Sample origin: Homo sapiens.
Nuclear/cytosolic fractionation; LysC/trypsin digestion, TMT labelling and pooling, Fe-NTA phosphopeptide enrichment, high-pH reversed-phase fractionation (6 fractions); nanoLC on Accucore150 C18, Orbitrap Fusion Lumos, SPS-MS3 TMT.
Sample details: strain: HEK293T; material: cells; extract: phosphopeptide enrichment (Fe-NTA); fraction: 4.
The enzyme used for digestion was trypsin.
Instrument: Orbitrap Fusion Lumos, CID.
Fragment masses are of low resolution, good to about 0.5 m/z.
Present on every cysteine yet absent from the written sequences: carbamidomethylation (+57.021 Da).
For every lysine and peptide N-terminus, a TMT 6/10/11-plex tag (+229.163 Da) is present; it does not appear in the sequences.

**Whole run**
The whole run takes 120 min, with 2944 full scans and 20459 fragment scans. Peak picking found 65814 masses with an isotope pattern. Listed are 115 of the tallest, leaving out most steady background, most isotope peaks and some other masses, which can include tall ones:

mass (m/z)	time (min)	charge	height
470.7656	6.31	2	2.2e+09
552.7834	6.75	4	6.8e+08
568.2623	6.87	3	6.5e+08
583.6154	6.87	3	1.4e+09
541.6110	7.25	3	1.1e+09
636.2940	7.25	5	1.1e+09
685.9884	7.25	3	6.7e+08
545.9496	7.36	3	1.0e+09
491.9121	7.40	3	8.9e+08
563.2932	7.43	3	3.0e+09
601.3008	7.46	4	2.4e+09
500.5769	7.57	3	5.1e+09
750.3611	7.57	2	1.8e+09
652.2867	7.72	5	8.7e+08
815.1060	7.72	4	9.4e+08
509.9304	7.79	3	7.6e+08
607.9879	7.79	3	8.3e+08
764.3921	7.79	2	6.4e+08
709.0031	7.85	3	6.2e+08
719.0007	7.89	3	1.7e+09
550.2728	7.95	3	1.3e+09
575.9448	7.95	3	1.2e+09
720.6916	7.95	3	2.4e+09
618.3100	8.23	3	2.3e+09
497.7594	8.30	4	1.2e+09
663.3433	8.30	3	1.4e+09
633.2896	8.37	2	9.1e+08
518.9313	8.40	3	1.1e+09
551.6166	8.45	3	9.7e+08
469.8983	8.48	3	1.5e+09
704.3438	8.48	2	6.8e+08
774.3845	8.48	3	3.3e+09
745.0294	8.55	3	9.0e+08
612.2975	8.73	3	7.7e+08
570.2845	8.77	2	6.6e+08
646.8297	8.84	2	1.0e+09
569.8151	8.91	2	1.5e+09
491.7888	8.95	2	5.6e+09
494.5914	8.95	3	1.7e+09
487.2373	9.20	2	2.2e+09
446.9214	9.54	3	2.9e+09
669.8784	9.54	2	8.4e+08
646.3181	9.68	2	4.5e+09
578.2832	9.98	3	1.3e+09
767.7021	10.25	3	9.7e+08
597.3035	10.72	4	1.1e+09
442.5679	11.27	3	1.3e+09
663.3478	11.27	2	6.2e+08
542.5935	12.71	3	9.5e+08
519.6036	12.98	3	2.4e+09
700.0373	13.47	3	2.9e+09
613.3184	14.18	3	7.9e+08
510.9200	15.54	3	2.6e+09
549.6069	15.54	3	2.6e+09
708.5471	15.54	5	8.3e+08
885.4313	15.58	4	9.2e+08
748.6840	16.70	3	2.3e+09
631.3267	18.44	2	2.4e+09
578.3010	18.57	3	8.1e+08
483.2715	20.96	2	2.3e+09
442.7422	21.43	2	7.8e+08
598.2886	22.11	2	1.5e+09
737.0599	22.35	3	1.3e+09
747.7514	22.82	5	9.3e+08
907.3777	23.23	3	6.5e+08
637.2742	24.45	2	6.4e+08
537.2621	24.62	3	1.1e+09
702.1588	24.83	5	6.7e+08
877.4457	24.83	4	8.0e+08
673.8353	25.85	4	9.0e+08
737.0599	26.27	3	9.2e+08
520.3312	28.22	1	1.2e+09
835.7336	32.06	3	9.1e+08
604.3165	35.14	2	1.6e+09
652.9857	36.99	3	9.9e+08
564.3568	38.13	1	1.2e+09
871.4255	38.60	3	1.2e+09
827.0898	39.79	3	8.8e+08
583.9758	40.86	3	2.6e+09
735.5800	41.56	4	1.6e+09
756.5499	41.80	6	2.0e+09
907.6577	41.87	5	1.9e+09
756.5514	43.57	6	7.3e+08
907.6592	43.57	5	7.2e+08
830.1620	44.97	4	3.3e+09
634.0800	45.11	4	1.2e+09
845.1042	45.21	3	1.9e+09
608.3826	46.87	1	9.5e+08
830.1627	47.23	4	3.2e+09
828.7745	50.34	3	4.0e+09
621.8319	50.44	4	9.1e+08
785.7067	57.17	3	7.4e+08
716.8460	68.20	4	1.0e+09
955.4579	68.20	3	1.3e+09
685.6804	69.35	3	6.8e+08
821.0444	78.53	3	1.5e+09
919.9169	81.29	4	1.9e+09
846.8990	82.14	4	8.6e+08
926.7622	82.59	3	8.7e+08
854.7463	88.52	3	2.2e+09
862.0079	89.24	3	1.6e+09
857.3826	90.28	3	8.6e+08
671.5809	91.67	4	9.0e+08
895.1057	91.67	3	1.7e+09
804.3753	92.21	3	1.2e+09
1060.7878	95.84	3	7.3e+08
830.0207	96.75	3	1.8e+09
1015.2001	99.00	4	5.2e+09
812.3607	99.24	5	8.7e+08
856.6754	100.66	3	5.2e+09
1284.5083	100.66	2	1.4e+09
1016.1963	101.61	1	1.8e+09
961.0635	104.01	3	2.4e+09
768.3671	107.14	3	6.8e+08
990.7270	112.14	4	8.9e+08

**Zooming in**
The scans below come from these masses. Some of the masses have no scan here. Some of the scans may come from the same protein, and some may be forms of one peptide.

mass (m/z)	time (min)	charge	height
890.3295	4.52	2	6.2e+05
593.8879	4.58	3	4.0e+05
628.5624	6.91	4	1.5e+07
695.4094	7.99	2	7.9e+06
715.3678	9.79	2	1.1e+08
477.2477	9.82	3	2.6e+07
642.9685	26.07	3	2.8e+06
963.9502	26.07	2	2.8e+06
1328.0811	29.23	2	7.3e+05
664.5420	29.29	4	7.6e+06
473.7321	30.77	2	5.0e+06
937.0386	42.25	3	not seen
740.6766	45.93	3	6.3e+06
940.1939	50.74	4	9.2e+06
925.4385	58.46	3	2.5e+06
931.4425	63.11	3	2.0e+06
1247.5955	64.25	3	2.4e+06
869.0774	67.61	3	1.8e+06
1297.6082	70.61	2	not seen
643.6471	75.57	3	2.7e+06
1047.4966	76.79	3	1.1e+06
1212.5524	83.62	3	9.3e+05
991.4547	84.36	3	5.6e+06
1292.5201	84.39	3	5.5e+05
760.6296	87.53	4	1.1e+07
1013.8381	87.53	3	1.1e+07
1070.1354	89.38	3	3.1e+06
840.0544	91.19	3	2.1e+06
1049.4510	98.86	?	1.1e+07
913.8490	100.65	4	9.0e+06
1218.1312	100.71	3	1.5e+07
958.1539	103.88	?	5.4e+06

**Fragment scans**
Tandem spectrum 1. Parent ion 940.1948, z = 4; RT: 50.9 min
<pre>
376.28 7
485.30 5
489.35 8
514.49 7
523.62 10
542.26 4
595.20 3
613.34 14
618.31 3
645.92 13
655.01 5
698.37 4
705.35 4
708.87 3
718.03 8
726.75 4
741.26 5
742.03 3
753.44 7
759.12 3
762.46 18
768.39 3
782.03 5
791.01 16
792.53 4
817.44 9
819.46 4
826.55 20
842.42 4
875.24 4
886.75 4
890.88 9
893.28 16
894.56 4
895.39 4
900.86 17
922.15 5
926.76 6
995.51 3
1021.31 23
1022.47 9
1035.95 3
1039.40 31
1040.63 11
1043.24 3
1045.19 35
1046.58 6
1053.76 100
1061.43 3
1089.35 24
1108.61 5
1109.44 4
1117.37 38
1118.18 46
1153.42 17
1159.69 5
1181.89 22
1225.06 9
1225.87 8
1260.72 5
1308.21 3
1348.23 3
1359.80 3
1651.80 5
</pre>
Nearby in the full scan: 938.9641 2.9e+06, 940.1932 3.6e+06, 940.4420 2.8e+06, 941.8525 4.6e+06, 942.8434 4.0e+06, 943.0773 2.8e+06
Fragment matches: 376.28: y1+ | 489.35: y2+ | 618.31: y3+ | 705.35: y4+ | 819.46: y5+ | 523.62: y7++ | 1159.69: y8+ | 1053.76: y18++ | 1089.35: y19++ | 1117.37: y20++ | 1153.42: y21++ | 1181.89: y22++ | 1225.06: y23++ | 1359.80: y26++ | 1039.40: b7+ | 762.46: b13++ | 791.01: b14++ | 1651.80: b15+ | 595.20: b3-NH3+ | 893.28: b6-H2O+ | 1021.31: b7-H2O+ | 1045.19: y7+ or y18-NH3++ | 1022.47: b7-H2O+ isotope
Ranking:
* NTS(ph)PTTQPTASGAGAPVM(ox)TGAGESTNPENSELK as its M+1 isotope (80%)
* NT(ph)SPTTQPTASGAGAPVM(ox)TGAGESTNPENSELK as its M+1 isotope (15%)
From: Transcription factor GATA-6 (GATA6, Q92908)

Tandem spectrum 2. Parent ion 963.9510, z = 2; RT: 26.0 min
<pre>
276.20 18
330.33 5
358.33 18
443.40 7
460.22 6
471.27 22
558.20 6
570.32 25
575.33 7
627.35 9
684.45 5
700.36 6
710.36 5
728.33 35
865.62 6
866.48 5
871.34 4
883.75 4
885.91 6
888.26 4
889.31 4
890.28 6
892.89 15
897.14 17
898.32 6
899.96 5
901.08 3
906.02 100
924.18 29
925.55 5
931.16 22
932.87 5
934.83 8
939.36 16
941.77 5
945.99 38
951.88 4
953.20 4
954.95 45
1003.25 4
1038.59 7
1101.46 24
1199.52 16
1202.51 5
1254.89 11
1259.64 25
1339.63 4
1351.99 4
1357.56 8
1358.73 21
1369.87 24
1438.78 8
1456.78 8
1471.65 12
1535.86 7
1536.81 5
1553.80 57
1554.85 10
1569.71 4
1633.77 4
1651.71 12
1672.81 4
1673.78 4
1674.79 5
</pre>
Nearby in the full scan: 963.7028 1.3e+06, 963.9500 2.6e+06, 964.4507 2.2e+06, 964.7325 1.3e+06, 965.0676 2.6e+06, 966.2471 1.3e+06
Fragment matches: 276.20: y2+ | 558.20: y4+ | 1003.25: y8+ | 1199.52: y10+ | 1357.56: y12+ | 1456.78: y13+ | 1569.71: y14+ | 358.33: b1+ | 471.27: b2+ | 570.32: b3+ | 627.35: b4+ | 728.33: b5+ | 1038.59: b8+ | 1254.89: b10+ | 1369.87: b11+ | 1651.71: b13+ | 460.22: y4-H3PO4+ | 575.33: y5-H3PO4+ | 871.34: y7-H2O+ | 1101.46: y10-H3PO4+ | 1202.51: y11-H3PO4+ | 1259.64: y12-H3PO4+ | 1339.63: y12-H2O+ | 1358.73: y13-H3PO4+ | 1471.65: y14-H3PO4+ | 710.36: b5-H2O+ | 1438.78: b12-H3PO4+ | 1553.80: b13-H3PO4+ | 1633.77: b13-H2O+ | 330.33: a1+ | 443.40: a2+ | 700.36: a5+ | 954.95: precursor-H2O++ | 1554.85: b13-H3PO4+ isotope
Ranking:
* QIVGTPVNSEDS(ph)DTR (99%)
From: Deoxynucleotidyltransferase terminal-interacting protein 2 (DNTTIP2, Q5QJE6)

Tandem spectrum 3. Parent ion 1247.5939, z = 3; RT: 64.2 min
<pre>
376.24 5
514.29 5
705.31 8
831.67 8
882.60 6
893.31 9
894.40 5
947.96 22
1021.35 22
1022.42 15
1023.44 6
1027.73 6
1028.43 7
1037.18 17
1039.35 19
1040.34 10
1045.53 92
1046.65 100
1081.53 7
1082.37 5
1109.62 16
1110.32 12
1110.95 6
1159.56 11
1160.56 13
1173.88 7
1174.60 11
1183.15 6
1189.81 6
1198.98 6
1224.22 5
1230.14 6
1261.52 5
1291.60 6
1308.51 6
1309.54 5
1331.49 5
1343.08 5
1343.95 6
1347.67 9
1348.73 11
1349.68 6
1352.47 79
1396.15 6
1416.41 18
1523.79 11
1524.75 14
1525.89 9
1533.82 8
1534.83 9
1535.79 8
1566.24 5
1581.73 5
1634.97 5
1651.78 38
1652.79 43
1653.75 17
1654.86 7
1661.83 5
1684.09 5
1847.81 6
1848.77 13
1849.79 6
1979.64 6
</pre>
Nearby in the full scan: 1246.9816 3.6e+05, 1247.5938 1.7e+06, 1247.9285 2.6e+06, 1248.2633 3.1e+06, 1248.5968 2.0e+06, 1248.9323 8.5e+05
Fragment matches: 376.24: y1+ | 705.31: y4+ | 1045.53: y7+ | 1159.56: y8+ | 1347.67: y10+ | 1533.82: y12+ | 1661.83: y14+ | 831.67: y14++ | 947.96: y16++ | 1109.62: y20++ | 1173.88: y22++ | 1039.35: b7+ | 1308.51: b10+ | 1523.79: b13+ | 1651.78: b15+ | 1847.81: b17+ | 1348.73: b26++ | 1028.43: y7-NH3+ | 514.29: b3-H3PO4+ | 893.31: b6-H2O+ | 1021.35: b7-H2O+ | 1040.34: b7+ isotope | 1309.54: b10+ isotope | 1534.83: y12+ isotope | 1652.79: b15+ isotope
Ranking:
* NTS(ph)PTTQPTASGAGAPVMTGAGESTNPENSELK (70%)
* NT(ph)SPTTQPTASGAGAPVMTGAGESTNPENSELK (10%)
* NTSPT(ph)TQPTASGAGAPVMTGAGESTNPENSELK (5%)
From: Transcription factor GATA-6 (GATA6, Q92908)

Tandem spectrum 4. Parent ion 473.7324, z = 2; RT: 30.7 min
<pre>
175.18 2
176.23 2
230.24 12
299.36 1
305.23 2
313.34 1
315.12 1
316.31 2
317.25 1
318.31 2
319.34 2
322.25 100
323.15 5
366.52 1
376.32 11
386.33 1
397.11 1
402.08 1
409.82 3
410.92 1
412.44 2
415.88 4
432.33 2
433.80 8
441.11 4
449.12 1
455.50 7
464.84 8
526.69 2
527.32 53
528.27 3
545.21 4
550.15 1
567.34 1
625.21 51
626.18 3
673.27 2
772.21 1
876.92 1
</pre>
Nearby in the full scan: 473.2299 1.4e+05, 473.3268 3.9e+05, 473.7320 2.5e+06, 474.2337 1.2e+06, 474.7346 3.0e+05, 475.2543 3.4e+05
Fragment matches: none
Ranking: no confident match

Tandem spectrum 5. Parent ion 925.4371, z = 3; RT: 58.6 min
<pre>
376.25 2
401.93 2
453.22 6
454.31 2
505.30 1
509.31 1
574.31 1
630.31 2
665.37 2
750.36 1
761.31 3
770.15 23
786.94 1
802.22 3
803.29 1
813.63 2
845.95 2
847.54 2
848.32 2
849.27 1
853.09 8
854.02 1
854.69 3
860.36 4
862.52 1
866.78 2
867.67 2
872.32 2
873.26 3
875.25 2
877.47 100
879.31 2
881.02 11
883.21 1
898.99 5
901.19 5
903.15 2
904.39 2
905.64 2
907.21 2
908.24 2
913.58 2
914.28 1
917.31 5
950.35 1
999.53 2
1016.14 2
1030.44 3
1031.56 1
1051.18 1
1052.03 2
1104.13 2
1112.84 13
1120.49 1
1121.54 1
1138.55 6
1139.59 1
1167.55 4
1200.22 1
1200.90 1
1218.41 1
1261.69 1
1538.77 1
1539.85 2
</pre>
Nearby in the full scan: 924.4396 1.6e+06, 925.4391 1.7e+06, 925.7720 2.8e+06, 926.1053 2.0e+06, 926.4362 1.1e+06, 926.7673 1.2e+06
Fragment matches: 665.37: y3+ | 802.22: y4+ | 401.93: y4++ | 917.31: y5+ | 770.15: y11++ | 813.63: y12++ | 999.53: y16++ | 1112.84: y18++ | 453.22: b3-H3PO4+ | 901.19: b7-H2O+ | 1138.55: b10-H3PO4+ | 454.31: b3-H3PO4+ isotope | 803.29: y4+ isotope | 1139.59: b10-H3PO4+ isotope
Ranking:
* PGS(ph)PEAAETSPPSNIIDHCEK (99%)
From: Remodeling and spacing factor 1 (RSF1, Q96T23)

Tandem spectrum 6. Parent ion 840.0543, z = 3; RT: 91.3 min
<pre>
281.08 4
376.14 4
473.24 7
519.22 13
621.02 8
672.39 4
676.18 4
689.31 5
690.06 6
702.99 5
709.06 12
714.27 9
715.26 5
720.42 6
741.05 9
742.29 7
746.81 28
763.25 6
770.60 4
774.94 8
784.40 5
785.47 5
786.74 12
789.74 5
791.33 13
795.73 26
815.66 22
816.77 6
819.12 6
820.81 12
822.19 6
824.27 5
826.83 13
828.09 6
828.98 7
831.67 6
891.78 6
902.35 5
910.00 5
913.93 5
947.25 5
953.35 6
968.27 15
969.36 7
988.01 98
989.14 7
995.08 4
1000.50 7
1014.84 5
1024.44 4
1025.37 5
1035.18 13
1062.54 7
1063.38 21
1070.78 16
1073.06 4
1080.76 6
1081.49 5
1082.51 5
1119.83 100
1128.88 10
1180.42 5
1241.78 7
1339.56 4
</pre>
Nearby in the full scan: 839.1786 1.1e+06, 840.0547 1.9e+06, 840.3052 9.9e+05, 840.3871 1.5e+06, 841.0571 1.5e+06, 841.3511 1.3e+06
Fragment matches: 519.22: y5+ | 968.27: b6+ | 1081.49: b7+ | 1000.50: b15++ | 1128.88: b18++ | 953.35: y9-H3PO4+ | 1024.44: y10-H3PO4+ | 621.02: y12-H3PO4++ | 1339.56: y13-H3PO4+ | 791.33: y15-H3PO4++ | 988.01: y18-H3PO4++ | 995.08: b16-H3PO4++ | 1035.18: b16-H2O++ | 1119.83: b18-H2O++ | 1063.38: b7-H2O+ or b17-H2O++ | 969.36: b6+ isotope
Ranking:
* ESYTEEIVSEAES(ph)HVSGISR (55%)
* ESYTEEIVS(ph)EAESHVSGISR (40%)
From: Deoxynucleotidyltransferase terminal-interacting protein 2 (DNTTIP2, Q5QJE6)

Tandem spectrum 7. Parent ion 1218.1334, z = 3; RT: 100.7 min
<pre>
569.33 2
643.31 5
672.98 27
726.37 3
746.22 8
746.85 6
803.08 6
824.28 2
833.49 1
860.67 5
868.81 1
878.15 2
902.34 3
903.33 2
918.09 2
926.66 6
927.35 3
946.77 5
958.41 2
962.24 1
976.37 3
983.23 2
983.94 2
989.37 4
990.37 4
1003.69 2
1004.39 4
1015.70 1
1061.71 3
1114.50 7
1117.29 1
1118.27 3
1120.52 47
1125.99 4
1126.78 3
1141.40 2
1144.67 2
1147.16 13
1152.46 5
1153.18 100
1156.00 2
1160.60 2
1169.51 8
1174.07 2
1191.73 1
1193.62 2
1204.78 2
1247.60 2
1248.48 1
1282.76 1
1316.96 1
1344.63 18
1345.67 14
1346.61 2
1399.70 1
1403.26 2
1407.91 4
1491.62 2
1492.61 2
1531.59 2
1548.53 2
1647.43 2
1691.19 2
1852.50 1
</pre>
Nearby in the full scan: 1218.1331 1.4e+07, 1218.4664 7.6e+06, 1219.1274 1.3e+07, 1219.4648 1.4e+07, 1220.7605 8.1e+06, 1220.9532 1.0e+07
Fragment matches: 902.34: y7+ | 989.37: y8+ | 1118.27: y9+ | 1344.63: y11+ | 672.98: y11++ | 1491.62: y12+ | 746.22: y12++ | 803.08: y13++ | 860.67: y14++ | 946.77: y16++ | 1061.71: y18++ | 1125.99: y19++ | 643.31: b4+ | 726.37: b5-H3PO4+ | 1141.40: b7-NH3+ | 903.33: y7+ isotope | 1345.67: y11+ isotope | 1492.61: y12+ isotope
Ranking:
* GNIET(ph)S(ph)S(ph)EDEDDTADLFPEESGFEHAWR (98%)
From: ESF1 homolog (ESF1, Q9H501)

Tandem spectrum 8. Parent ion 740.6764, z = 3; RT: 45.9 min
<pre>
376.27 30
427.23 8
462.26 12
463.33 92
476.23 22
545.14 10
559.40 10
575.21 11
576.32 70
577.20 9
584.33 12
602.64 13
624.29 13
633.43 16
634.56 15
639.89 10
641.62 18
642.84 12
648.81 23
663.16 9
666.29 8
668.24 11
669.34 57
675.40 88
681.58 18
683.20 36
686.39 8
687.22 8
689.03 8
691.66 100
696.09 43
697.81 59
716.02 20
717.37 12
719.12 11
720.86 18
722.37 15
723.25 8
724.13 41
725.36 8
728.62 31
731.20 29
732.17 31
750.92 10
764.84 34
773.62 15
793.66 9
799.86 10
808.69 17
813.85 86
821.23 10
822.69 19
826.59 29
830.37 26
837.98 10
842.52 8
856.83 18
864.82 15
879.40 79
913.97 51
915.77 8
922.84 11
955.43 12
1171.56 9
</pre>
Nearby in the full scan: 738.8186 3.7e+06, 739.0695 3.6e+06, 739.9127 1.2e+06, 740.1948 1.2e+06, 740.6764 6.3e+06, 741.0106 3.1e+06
Fragment matches: 376.27: y1+ | 463.33: y2+ | 576.32: y3+ | 826.59: y5+ | 955.43: y6+ | 1171.56: y8+ | 666.29: b3+ | 633.43: b8++ | 697.81: b9++ | 879.40: b12++ | 922.84: b13++ | 559.40: y3-NH3+ | 722.37: y4-NH3+ | 476.23: b6-H3PO4++ | 584.33: b8-H3PO4++ | 624.29: b8-H2O++ | 648.81: b9-H3PO4++ | 813.85: b11-H2O++ | 830.37: b12-H3PO4++ | 913.97: b13-H2O++ | 577.20: y3+ isotope | 723.25: y4-NH3+ isotope
Ranking:
* RLS(ph)SS(ph)ESEESYLSK (35%)
* RLSS(ph)S(ph)ESEESYLSK (25%)
* RLS(ph)S(ph)SESEESYLSK (20%)
* RLSSS(ph)ES(ph)EESYLSK (10%)
From: Remodeling and spacing factor 1 (RSF1, Q96T23)

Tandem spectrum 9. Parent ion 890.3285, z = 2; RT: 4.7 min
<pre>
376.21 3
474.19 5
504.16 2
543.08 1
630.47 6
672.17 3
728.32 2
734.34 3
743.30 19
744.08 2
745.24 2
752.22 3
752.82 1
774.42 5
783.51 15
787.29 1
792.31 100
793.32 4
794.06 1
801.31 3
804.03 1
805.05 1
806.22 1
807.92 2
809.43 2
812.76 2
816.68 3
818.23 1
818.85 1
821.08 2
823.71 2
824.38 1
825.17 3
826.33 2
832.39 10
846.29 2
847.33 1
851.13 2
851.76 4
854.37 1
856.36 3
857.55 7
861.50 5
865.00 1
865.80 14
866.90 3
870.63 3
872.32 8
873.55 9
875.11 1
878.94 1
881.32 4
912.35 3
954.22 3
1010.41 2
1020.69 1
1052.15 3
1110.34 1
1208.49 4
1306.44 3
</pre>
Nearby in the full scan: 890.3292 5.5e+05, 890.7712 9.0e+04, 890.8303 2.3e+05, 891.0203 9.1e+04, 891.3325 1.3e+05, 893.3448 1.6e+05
Fragment matches: 376.21: y1+ | 504.16: y2+ | 474.19: b2+ | 1052.15: b6+ | 630.47: y4-H3PO4+ | 745.24: y5-H3PO4+ | 912.35: y6-H3PO4+ | 1208.49: y8-H3PO4+ | 543.08: b3-H3PO4+ | 672.17: b4-H3PO4+ | 752.22: b4-H2O+ | 954.22: b6-H3PO4+ | 881.32: precursor-H2O++
Ranking:
* EDS(ph)ES(ph)DGS(ph)QK (90%)
From: Remodeling and spacing factor 1 (RSF1, Q96T23)

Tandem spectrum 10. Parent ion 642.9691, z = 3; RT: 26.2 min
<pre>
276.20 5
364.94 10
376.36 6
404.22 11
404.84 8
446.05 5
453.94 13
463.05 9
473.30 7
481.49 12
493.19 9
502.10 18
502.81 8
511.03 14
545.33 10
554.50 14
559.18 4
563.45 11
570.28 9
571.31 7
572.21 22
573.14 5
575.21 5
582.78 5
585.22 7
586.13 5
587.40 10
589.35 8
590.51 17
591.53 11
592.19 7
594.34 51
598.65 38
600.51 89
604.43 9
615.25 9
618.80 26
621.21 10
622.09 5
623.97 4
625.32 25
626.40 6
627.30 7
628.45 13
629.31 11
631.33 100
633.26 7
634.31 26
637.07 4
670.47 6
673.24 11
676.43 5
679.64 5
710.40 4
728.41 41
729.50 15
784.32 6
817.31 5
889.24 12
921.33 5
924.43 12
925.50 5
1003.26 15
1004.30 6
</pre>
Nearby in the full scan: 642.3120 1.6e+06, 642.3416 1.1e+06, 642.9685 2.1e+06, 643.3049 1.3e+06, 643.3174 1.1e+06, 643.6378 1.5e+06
Same neutral mass as scan 2, at another charge and at about the same time. The peaks in common include that scan's b3+, b4+, b5+, y2+ and y8+.
Fragment matches: 276.20: y2+ | 673.24: y5+ | 889.24: y7+ | 1003.26: y8+ | 502.10: y8++ | 600.51: y10++ | 570.28: b3+ | 627.30: b4+ | 728.41: b5+ | 924.43: b7+ | 463.05: b7++ | 563.45: b9++ | 575.21: y5-H3PO4+ | 493.19: y8-H2O++ | 710.40: b5-H2O+ | 453.94: b7-H2O++ | 554.50: b9-H2O++ | 618.80: b10-H2O++ | 676.43: b11-H2O++ | 817.31: b13-H2O++ | 729.50: b5+ isotope | 925.50: b7+ isotope
Ranking:
* QIVGTPVNSEDS(ph)DTR (65%)
* QIVGTPVNS(ph)EDSDTR (25%)
* QIVGTPVNSEDSDT(ph)R (5%)
From: Deoxynucleotidyltransferase terminal-interacting protein 2 (DNTTIP2, Q5QJE6)

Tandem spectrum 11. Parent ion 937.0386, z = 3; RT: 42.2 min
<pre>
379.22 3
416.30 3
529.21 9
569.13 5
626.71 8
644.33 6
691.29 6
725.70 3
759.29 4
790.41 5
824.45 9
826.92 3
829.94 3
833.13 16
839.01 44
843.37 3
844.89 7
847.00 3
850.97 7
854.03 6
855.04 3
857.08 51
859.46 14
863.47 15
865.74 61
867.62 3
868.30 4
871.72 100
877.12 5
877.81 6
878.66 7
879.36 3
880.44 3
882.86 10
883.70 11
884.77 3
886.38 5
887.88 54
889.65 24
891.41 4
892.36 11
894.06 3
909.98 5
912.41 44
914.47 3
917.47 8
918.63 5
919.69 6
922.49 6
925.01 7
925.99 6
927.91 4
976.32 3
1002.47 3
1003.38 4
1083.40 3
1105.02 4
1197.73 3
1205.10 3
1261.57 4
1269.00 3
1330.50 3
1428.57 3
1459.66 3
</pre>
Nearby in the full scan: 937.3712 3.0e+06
Fragment matches: 416.30: y3+ | 529.21: y4+ | 644.33: y5+ | 759.29: y6+ | 1003.38: y8+ | 1261.57: y10+ | 1428.57: y11+ | 691.29: b7++ | 839.01: b9++ | 1083.40: b13++ | 1197.73: b15++ | 1330.50: y11-H3PO4+ | 1459.66: y12-H3PO4+ | 379.22: b3-H3PO4++ | 725.70: b8-H3PO4++ | 790.41: b9-H3PO4++ | 912.41: b11-H3PO4++ | 1205.10: b16-H3PO4++ | 1269.00: b17-H3PO4++
Ranking:
* KTS(ph)S(ph)DDES(ph)EEDEDDLLQR (45%)
* KT(ph)S(ph)SDDES(ph)EEDEDDLLQR (30%)
* KT(ph)SS(ph)DDES(ph)EEDEDDLLQR (20%)
From: U3 small nucleolar RNA-associated protein 18 homolog (UTP18, Q9Y5J1)

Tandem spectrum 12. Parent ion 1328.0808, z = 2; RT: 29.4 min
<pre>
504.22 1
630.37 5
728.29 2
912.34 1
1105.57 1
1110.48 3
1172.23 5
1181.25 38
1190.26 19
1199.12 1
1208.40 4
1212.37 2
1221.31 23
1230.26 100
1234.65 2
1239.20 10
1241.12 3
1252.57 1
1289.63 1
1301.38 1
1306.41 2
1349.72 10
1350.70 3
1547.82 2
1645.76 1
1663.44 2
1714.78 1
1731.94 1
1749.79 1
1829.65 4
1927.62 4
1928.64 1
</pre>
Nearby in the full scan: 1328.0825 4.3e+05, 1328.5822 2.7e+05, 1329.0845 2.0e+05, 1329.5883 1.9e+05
Fragment matches: 728.29: y4+ | 1234.65: b6+ | 1349.72: b7+ | 1645.76: b9+ | 1927.62: b11+ | 630.37: y4-H3PO4+ | 912.34: y6-H3PO4+ | 1208.40: y8-H3PO4+ | 1547.82: b9-H3PO4+ | 1714.78: b10-H3PO4+ | 1829.65: b11-H3PO4+ | 1350.70: b7+ isotope | 1928.64: b11+ isotope
Ranking:
* QINYKEDS(ph)ES(ph)DGS(ph)QK (90%)
From: Remodeling and spacing factor 1 (RSF1, Q96T23)

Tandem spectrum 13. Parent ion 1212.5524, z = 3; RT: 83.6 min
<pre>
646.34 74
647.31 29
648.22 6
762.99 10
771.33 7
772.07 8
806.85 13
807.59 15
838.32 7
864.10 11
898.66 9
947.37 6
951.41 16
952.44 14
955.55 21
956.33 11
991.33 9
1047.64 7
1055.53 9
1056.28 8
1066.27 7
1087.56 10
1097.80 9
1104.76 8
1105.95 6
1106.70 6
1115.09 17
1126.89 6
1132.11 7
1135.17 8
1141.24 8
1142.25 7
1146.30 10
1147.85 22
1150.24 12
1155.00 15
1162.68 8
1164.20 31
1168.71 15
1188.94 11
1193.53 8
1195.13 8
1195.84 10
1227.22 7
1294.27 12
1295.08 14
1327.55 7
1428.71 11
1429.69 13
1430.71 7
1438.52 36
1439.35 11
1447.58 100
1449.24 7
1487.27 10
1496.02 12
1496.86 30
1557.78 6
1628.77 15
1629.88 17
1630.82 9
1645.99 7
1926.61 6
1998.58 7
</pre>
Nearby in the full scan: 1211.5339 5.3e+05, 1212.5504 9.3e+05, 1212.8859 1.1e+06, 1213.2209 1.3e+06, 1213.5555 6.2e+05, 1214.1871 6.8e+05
Fragment matches: 838.32: y8+ | 951.41: y9+ | 1327.55: y13+ | 1428.71: y14+ | 1557.78: y15+ | 1628.77: y16+ | 1447.58: y27++ | 1496.02: y28++ | 646.34: b4+ | 1087.56: b8+ | 771.33: b12++ | 806.85: b13++ | 1104.76: b18++ | 1155.00: b19++ | 955.55: b16-H3PO4++ | 991.33: b17-H3PO4++ | 1055.53: b18-H3PO4++ | 1193.53: b21-H3PO4++ | 1294.27: b23-H3PO4++ | 1438.52: y27-H2O++ or y27-NH3++ | 647.31: b4+ isotope | 1629.88: y16+ isotope
Ranking:
* SLTDPSQESHTEAIS(ph)DAETSSSDISFSGIATR (50%)
* SLTDPSQES(ph)HTEAISDAETSSSDISFSGIATR (40%)
From: Deoxynucleotidyltransferase terminal-interacting protein 2 (DNTTIP2, Q5QJE6)

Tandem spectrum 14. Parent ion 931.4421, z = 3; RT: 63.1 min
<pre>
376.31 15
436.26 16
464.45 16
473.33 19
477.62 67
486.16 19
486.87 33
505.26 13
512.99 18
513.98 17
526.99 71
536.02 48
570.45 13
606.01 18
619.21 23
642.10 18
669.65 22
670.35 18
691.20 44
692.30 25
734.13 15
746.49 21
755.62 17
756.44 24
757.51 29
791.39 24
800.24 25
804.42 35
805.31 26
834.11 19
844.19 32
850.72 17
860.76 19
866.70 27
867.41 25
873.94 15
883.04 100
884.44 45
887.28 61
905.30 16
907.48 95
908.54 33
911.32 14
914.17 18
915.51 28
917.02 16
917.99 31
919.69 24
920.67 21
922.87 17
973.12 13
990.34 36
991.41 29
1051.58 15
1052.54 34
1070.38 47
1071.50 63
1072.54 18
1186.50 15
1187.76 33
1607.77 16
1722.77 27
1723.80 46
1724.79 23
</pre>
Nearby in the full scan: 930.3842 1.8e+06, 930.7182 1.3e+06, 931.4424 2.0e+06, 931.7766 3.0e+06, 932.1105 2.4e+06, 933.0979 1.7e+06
Fragment matches: none
Ranking: unknown

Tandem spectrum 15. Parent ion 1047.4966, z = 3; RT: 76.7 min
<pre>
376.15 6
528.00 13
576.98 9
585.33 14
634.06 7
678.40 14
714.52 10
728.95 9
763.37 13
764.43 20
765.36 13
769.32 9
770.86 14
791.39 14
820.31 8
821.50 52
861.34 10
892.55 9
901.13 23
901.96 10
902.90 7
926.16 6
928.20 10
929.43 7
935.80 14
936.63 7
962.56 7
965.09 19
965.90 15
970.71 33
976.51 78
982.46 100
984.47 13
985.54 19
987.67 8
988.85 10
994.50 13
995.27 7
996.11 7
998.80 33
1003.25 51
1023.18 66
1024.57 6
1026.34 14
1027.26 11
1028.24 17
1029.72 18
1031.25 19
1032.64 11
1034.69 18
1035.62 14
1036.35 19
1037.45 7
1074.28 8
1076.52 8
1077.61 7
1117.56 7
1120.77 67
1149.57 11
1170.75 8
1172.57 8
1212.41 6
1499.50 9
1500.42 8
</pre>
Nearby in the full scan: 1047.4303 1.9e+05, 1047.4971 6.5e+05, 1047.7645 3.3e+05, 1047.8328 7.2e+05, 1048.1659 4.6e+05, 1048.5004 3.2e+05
Fragment matches: 376.15: y1+ | 678.40: y4+ | 791.39: y5+ | 892.55: y6+ | 1172.57: y8+ | 576.98: b8++ | 763.37: b11++ | 820.31: b12++ | 987.67: y7-H2O+ | 528.00: b8-H3PO4++ | 585.33: b9-H3PO4++ | 714.52: b11-H3PO4++ | 770.86: b12-H3PO4++ | 821.50: b13-H3PO4++ | 861.34: b5-H2O+ or b13-H2O++
Ranking:
* VLS(ph)RNSADDEELTNDS(ph)LTLSQSK (30%)
* VLSRNS(ph)ADDEELTNDS(ph)LTLSQSK (25%)
* VLS(ph)RNSADDEELTNDSLT(ph)LSQSK (20%)
* VLSRNS(ph)ADDEELTNDSLT(ph)LSQSK (15%)
From: PHD finger protein 14 (PHF14, O94880)

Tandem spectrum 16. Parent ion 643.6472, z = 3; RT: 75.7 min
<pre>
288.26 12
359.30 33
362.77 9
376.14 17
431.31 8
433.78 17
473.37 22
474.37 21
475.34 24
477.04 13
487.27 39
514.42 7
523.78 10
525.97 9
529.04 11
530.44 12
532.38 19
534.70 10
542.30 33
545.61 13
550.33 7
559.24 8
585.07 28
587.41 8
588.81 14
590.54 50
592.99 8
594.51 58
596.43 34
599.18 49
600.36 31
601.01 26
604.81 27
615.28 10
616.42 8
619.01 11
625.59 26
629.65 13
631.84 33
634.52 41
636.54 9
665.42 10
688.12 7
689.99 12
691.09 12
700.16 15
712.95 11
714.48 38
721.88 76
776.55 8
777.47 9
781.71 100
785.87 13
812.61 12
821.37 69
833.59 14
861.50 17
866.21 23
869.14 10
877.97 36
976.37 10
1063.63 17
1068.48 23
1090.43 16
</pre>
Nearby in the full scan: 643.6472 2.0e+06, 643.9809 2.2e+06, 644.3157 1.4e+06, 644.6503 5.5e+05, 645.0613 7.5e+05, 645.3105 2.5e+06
Fragment matches: 288.26: y2+ | 359.30: y3+ | 487.27: y4+ | 600.36: y5+ | 714.48: y6+ | 861.50: y7+ | 1063.63: y9+ | 532.38: y9++ | 1068.48: b7+ | 534.70: b7++ | 665.42: b9++ | 721.88: b10++ | 785.87: b11++ | 821.37: b12++ | 877.97: b13++ | 542.30: b3-H3PO4+ | 525.97: b7-H2O++ | 559.24: b8-H3PO4++ | 599.18: b8-H2O++ | 712.95: b10-H2O++ | 812.61: b12-H2O++ | 869.14: b13-H2O++
Ranking:
* QTT(ph)PESDFNLQALR (70%)
* QT(ph)TPESDFNLQALR (30%)
From: HAUS augmin-like complex subunit 6 (HAUS6, Q7Z4H7)

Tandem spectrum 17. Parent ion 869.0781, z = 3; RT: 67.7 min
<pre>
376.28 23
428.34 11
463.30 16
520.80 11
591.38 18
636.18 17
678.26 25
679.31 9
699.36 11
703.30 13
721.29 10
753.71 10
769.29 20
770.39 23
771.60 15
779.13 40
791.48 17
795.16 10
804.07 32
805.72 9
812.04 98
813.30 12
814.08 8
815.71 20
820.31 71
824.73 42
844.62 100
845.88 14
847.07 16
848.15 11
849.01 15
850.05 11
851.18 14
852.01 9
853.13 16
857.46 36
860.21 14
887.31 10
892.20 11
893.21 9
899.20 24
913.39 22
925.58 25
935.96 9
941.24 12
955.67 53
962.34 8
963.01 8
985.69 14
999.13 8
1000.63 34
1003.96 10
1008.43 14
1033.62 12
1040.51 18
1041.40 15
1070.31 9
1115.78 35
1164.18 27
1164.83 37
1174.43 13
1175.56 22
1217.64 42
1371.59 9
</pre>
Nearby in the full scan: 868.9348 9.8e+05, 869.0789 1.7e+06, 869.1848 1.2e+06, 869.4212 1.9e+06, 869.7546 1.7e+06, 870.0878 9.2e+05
Fragment matches: 376.28: y1+ | 463.30: y2+ | 591.38: y3+ | 678.26: y4+ | 791.48: y5+ | 812.04: b5+ | 941.24: b6+ | 1070.31: b7+ | 857.46: b13++ | 1115.78: b18++ | 795.16: b5-NH3+ | 679.31: y4+ isotope
Ranking:
* NS(ph)ADDEELTNDSLTLSQSK (98%)
From: PHD finger protein 14 (PHF14, O94880)

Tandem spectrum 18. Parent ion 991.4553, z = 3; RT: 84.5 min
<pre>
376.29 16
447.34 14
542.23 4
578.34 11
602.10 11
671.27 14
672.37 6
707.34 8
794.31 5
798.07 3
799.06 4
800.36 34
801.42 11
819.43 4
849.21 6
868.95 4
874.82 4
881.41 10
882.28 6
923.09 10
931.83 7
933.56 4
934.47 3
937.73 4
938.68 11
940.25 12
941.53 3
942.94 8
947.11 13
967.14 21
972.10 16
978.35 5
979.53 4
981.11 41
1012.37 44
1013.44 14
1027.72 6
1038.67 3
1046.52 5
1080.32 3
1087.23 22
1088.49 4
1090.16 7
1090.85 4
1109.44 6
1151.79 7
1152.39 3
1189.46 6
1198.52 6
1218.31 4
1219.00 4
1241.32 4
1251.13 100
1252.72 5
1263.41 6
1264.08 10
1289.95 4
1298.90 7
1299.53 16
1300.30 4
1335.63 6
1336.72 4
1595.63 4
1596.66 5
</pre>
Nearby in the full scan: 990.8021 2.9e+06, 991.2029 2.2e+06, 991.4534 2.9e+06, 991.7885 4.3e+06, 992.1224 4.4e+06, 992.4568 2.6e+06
Fragment matches: 376.29: y1+ | 447.34: y2+ | 578.34: y3+ | 707.34: y4+ | 794.31: y5+ | 881.41: y6+ | 819.43: y12++ | 981.11: y15++ | 1087.23: y17++ | 542.23: b3+ | 671.27: b4+ | 800.36: b5+ | 1012.37: b7+ | 1335.63: b10+ | 1595.63: b12+ | 1046.52: b16++ | 1090.16: b17++ | 1299.53: b21++ | 978.35: y7-H2O+ | 874.82: y13-H2O++ | 972.10: y15-H2O++ | 940.25: b15-H3PO4++ | 1289.95: b21-H2O++ | 672.37: b4+ isotope | 801.42: b5+ isotope | 882.28: y6+ isotope | 979.53: y7-H2O+ isotope | 1013.44: b7+ isotope
Ranking:
* AQIEEPDPPEMETS(ph)LDSSEMAK (75%)
* AQIEEPDPPEMET(ph)SLDSSEMAK (20%)
From: Remodeling and spacing factor 1 (RSF1, Q96T23)

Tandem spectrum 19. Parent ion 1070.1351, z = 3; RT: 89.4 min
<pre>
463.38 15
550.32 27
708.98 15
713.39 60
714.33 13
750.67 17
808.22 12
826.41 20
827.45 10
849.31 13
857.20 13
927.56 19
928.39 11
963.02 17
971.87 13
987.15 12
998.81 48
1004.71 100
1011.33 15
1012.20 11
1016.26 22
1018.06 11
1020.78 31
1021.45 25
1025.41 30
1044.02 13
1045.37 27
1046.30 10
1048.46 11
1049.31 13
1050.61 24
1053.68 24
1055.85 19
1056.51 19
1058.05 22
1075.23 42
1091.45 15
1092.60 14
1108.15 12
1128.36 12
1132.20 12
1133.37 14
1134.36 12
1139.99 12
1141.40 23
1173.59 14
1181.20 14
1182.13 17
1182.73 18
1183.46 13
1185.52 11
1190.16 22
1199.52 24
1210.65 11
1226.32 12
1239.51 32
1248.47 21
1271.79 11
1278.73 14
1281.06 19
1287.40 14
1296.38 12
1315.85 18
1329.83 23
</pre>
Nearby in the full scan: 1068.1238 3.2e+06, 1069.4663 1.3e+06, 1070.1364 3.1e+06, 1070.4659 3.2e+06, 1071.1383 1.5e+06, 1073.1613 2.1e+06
Fragment matches: 463.38: y2+ | 1141.40: y8+ | 708.98: y11++ | 808.22: y13++ | 1048.46: b8-NH3+ | 1025.41: b18-H2O++ | 550.32: a3+
Ranking:
* TCSGN(deam)SNNSIPMTPTSTSSNSDDCSK (15%)
* TCSGNSNN(deam)SIPMTPTSTSSNSDDCSK (10%)
* TCSGNSN(deam)NSIPMTPTSTSSNSDDCSK (10%)
From: Transcription factor GATA-6 (GATA6, Q92908), if the peptide is right

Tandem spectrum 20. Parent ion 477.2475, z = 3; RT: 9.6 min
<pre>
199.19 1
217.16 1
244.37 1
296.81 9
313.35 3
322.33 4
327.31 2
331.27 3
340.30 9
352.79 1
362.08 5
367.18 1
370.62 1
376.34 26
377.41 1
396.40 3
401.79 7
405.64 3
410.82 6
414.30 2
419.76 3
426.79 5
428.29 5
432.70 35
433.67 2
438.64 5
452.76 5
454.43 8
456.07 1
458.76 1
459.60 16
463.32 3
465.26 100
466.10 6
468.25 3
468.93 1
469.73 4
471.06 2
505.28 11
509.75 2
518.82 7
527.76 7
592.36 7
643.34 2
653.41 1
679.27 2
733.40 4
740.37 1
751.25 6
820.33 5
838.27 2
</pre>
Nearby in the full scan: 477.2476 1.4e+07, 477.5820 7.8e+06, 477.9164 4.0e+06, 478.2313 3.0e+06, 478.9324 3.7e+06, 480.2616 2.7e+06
Fragment matches: 505.28: y2+ | 592.36: y3+ | 296.81: y3++ | 679.27: y4+ | 340.30: y4++ | 432.70: y6++ | 751.25: b5+ | 419.76: b6++ | 463.32: b7++ | 527.76: b8++ | 653.41: b5-H3PO4+ | 733.40: b5-H2O+ | 740.37: b6-H3PO4+ | 820.33: b6-H2O+ | 376.34: y1+ or b5++
Ranking:
* AVS(ph)PSSSEK (98%)
From: Nucleolar protein 8 (NOL8, Q76FK4)

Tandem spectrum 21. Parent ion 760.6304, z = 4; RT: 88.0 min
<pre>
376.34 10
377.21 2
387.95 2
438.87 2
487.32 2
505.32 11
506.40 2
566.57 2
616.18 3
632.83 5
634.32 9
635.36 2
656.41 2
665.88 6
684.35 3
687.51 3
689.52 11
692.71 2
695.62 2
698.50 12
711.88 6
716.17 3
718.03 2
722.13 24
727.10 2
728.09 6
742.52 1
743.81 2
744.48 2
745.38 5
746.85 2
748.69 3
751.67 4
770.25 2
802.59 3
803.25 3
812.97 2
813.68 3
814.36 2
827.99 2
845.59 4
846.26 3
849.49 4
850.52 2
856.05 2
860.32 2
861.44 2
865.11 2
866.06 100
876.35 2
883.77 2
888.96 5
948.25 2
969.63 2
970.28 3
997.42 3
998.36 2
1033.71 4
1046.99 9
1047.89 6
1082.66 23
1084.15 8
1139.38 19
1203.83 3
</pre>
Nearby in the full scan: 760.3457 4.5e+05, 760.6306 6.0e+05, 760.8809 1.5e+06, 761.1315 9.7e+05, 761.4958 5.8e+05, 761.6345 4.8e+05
Fragment matches: 376.34: y1+ | 505.32: y2+ | 634.32: y3+ | 438.87: y5++ | 849.49: b10++ | 1046.99: b13++ | 1082.66: b14++ | 1139.38: b15++ | 1203.83: b16++ | 745.38: y4-H2O+ | 698.50: y10-H2O++ | 1033.71: b14-H3PO4++ | 377.21: y1+ isotope | 506.40: y2+ isotope | 635.36: y3+ isotope
Ranking:
* NFYLEEEDKAS(ph)EVAIEEEK (95%)
From: Deoxynucleotidyltransferase terminal-interacting protein 2 (DNTTIP2, Q5QJE6)

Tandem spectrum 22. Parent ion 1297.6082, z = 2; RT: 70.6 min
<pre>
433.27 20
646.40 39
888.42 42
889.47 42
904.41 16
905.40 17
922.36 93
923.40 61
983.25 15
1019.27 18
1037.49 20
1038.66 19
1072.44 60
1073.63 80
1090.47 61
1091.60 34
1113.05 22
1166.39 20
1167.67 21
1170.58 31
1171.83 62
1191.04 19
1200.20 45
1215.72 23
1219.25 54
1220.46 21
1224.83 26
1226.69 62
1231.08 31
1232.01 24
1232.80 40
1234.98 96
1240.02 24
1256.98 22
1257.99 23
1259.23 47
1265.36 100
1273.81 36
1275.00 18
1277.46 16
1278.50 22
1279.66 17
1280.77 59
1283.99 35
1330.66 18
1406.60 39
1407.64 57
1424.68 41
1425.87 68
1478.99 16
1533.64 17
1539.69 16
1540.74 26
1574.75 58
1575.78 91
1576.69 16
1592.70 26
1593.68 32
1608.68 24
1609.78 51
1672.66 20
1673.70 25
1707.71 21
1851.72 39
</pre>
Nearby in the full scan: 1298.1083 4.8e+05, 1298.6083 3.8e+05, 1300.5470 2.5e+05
Fragment matches: 433.27: y2+ | 1424.68: y10+ | 1539.69: y11+ | 888.42: b5+ | 1170.58: b7+ | 1672.66: b11+ | 904.41: y6-H2O+ | 905.40: y6-NH3+ | 1278.50: y9-NH3+ | 1608.68: y12-H3PO4+ | 1330.66: b9-H3PO4+ | 1574.75: b11-H3PO4+ | 646.40: y4+ or b3+ | 1037.49: y7+ or b6-H2O+ | 1072.44: b7-H3PO4+ or b15-H2O++ | 1279.66: y9-NH3+ isotope | 1673.70: b11+ isotope
Ranking:
* PYRIES(ph)DEEEDFENVGK (99%)
From: Remodeling and spacing factor 1 (RSF1, Q96T23)

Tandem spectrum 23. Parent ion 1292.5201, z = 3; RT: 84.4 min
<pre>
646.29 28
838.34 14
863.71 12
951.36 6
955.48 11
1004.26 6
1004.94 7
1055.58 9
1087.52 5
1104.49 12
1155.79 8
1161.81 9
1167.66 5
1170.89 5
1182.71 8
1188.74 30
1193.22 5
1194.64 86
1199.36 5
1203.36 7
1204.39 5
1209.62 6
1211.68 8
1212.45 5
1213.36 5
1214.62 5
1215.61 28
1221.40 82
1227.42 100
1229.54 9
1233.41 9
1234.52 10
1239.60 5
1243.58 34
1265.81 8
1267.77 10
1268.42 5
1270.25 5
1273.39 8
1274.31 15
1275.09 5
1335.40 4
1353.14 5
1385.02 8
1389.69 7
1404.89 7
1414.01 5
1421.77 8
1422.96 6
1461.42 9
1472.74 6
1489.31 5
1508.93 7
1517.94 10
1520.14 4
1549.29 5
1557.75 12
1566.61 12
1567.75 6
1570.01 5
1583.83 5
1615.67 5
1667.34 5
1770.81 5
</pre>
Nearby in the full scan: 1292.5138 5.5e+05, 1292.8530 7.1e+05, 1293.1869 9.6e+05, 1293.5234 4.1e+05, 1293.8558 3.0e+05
Fragment matches: 838.34: y8+ | 951.36: y9+ | 1233.41: y11+ | 1615.67: y28++ | 646.29: b4+ | 1087.52: b8+ | 1104.49: b18++ | 1215.61: y11-H2O+ | 1389.69: y13-H3PO4+ | 1517.94: y27-H3PO4++ | 1566.61: y28-H3PO4++ | 955.48: b16-H3PO4++ | 1055.58: b18-H3PO4++ | 1229.54: b20-H3PO4++ | 1273.39: b21-H3PO4++ | 1414.01: b23-H3PO4++
Ranking:
* SLTDPSQES(ph)HTEAISDAET(ph)S(ph)SS(ph)DISFSGIATR (20%)
* SLTDPSQESHTEAIS(ph)DAET(ph)S(ph)SS(ph)DISFSGIATR (15%)
* SLTDPSQESHTEAIS(ph)DAETS(ph)S(ph)S(ph)DISFSGIATR (10%)
* SLTDPSQESHTEAIS(ph)DAET(ph)SS(ph)S(ph)DISFSGIATR (10%)
From: Deoxynucleotidyltransferase terminal-interacting protein 2 (DNTTIP2, Q5QJE6), if the peptide is right

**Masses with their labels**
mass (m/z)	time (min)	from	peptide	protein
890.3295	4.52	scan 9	EDS(ph)ES(ph)DGS(ph)QK	RSF1
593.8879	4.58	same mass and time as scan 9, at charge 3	EDS(ph)ES(ph)DGS(ph)QK	RSF1
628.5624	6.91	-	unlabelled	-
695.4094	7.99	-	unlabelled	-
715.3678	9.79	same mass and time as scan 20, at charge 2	AVS(ph)PSSSEK	NOL8
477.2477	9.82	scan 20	AVS(ph)PSSSEK	NOL8
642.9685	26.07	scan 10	QIVGTPVNSEDS(ph)DTR (site uncertain)	DNTTIP2
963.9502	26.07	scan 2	QIVGTPVNSEDS(ph)DTR	DNTTIP2
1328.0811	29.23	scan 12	QINYKEDS(ph)ES(ph)DGS(ph)QK	RSF1
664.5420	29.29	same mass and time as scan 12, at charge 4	QINYKEDS(ph)ES(ph)DGS(ph)QK	RSF1
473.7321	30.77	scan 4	unlabelled	-
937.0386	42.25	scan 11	KTS(ph)S(ph)DDES(ph)EEDEDDLLQR (site uncertain)	UTP18
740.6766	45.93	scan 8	RLS(ph)SS(ph)ESEESYLSK (site uncertain)	RSF1
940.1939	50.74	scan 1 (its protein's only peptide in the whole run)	NTS(ph)PTTQPTASGAGAPVM(ox)TGAGESTNPENSELK as its M+1 isotope (site uncertain)	GATA6 (rests on one peptide)
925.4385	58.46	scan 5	PGS(ph)PEAAETSPPSNIIDHCEK	RSF1
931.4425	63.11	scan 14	unlabelled	-
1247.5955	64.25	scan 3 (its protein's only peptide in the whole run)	NTS(ph)PTTQPTASGAGAPVMTGAGESTNPENSELK (site uncertain)	GATA6 (rests on one peptide)
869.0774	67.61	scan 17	NS(ph)ADDEELTNDSLTLSQSK	PHF14
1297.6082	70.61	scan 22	PYRIES(ph)DEEEDFENVGK	RSF1
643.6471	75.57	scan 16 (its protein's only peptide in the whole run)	QTT(ph)PESDFNLQALR (site uncertain)	HAUS6 (rests on one peptide)
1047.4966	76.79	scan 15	VLS(ph)RNSADDEELTNDS(ph)LTLSQSK (site uncertain)	PHF14
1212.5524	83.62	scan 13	SLTDPSQESHTEAIS(ph)DAETSSSDISFSGIATR (site uncertain)	DNTTIP2
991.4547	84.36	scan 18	AQIEEPDPPEMETS(ph)LDSSEMAK (site uncertain)	RSF1
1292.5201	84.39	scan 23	SLTDPSQES(ph)HTEAISDAET(ph)S(ph)SS(ph)DISFSGIATR (only a guess)	DNTTIP2, if the peptide is right
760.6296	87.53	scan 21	NFYLEEEDKAS(ph)EVAIEEEK	DNTTIP2
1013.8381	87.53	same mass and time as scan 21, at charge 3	NFYLEEEDKAS(ph)EVAIEEEK	DNTTIP2
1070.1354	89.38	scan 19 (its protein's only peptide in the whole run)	TCSGN(deam)SNNSIPMTPTSTSSNSDDCSK (only a guess)	GATA6, if the peptide is right (rests on one peptide)
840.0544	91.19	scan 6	ESYTEEIVSEAES(ph)HVSGISR (site uncertain)	DNTTIP2
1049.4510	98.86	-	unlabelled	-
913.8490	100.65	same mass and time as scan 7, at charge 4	GNIET(ph)S(ph)S(ph)EDEDDTADLFPEESGFEHAWR	ESF1
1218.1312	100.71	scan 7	GNIET(ph)S(ph)S(ph)EDEDDTADLFPEESGFEHAWR	ESF1
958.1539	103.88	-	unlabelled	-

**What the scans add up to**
- Scans 2, 6, 10, 13 and 21: 4 peptides of Deoxynucleotidyltransferase terminal-interacting protein 2 (DNTTIP2, Q5QJE6). These scans cover residues 133-152, 170-201, 228-242 and 502-520 of its 756 residues. Scan 23 may belong here too.
- Scans 5, 8, 9, 12, 18 and 22: 6 peptides of Remodeling and spacing factor 1 (RSF1, Q96T23). These scans cover residues 527-548, 620-640, 1214-1228, 1243-1256 and 1340-1356 of its 1441 residues.
- Scans 15 and 17: 2 peptides of PHD finger protein 14 (PHF14, O94880). These scans cover residues 275-297 of its 948 residues.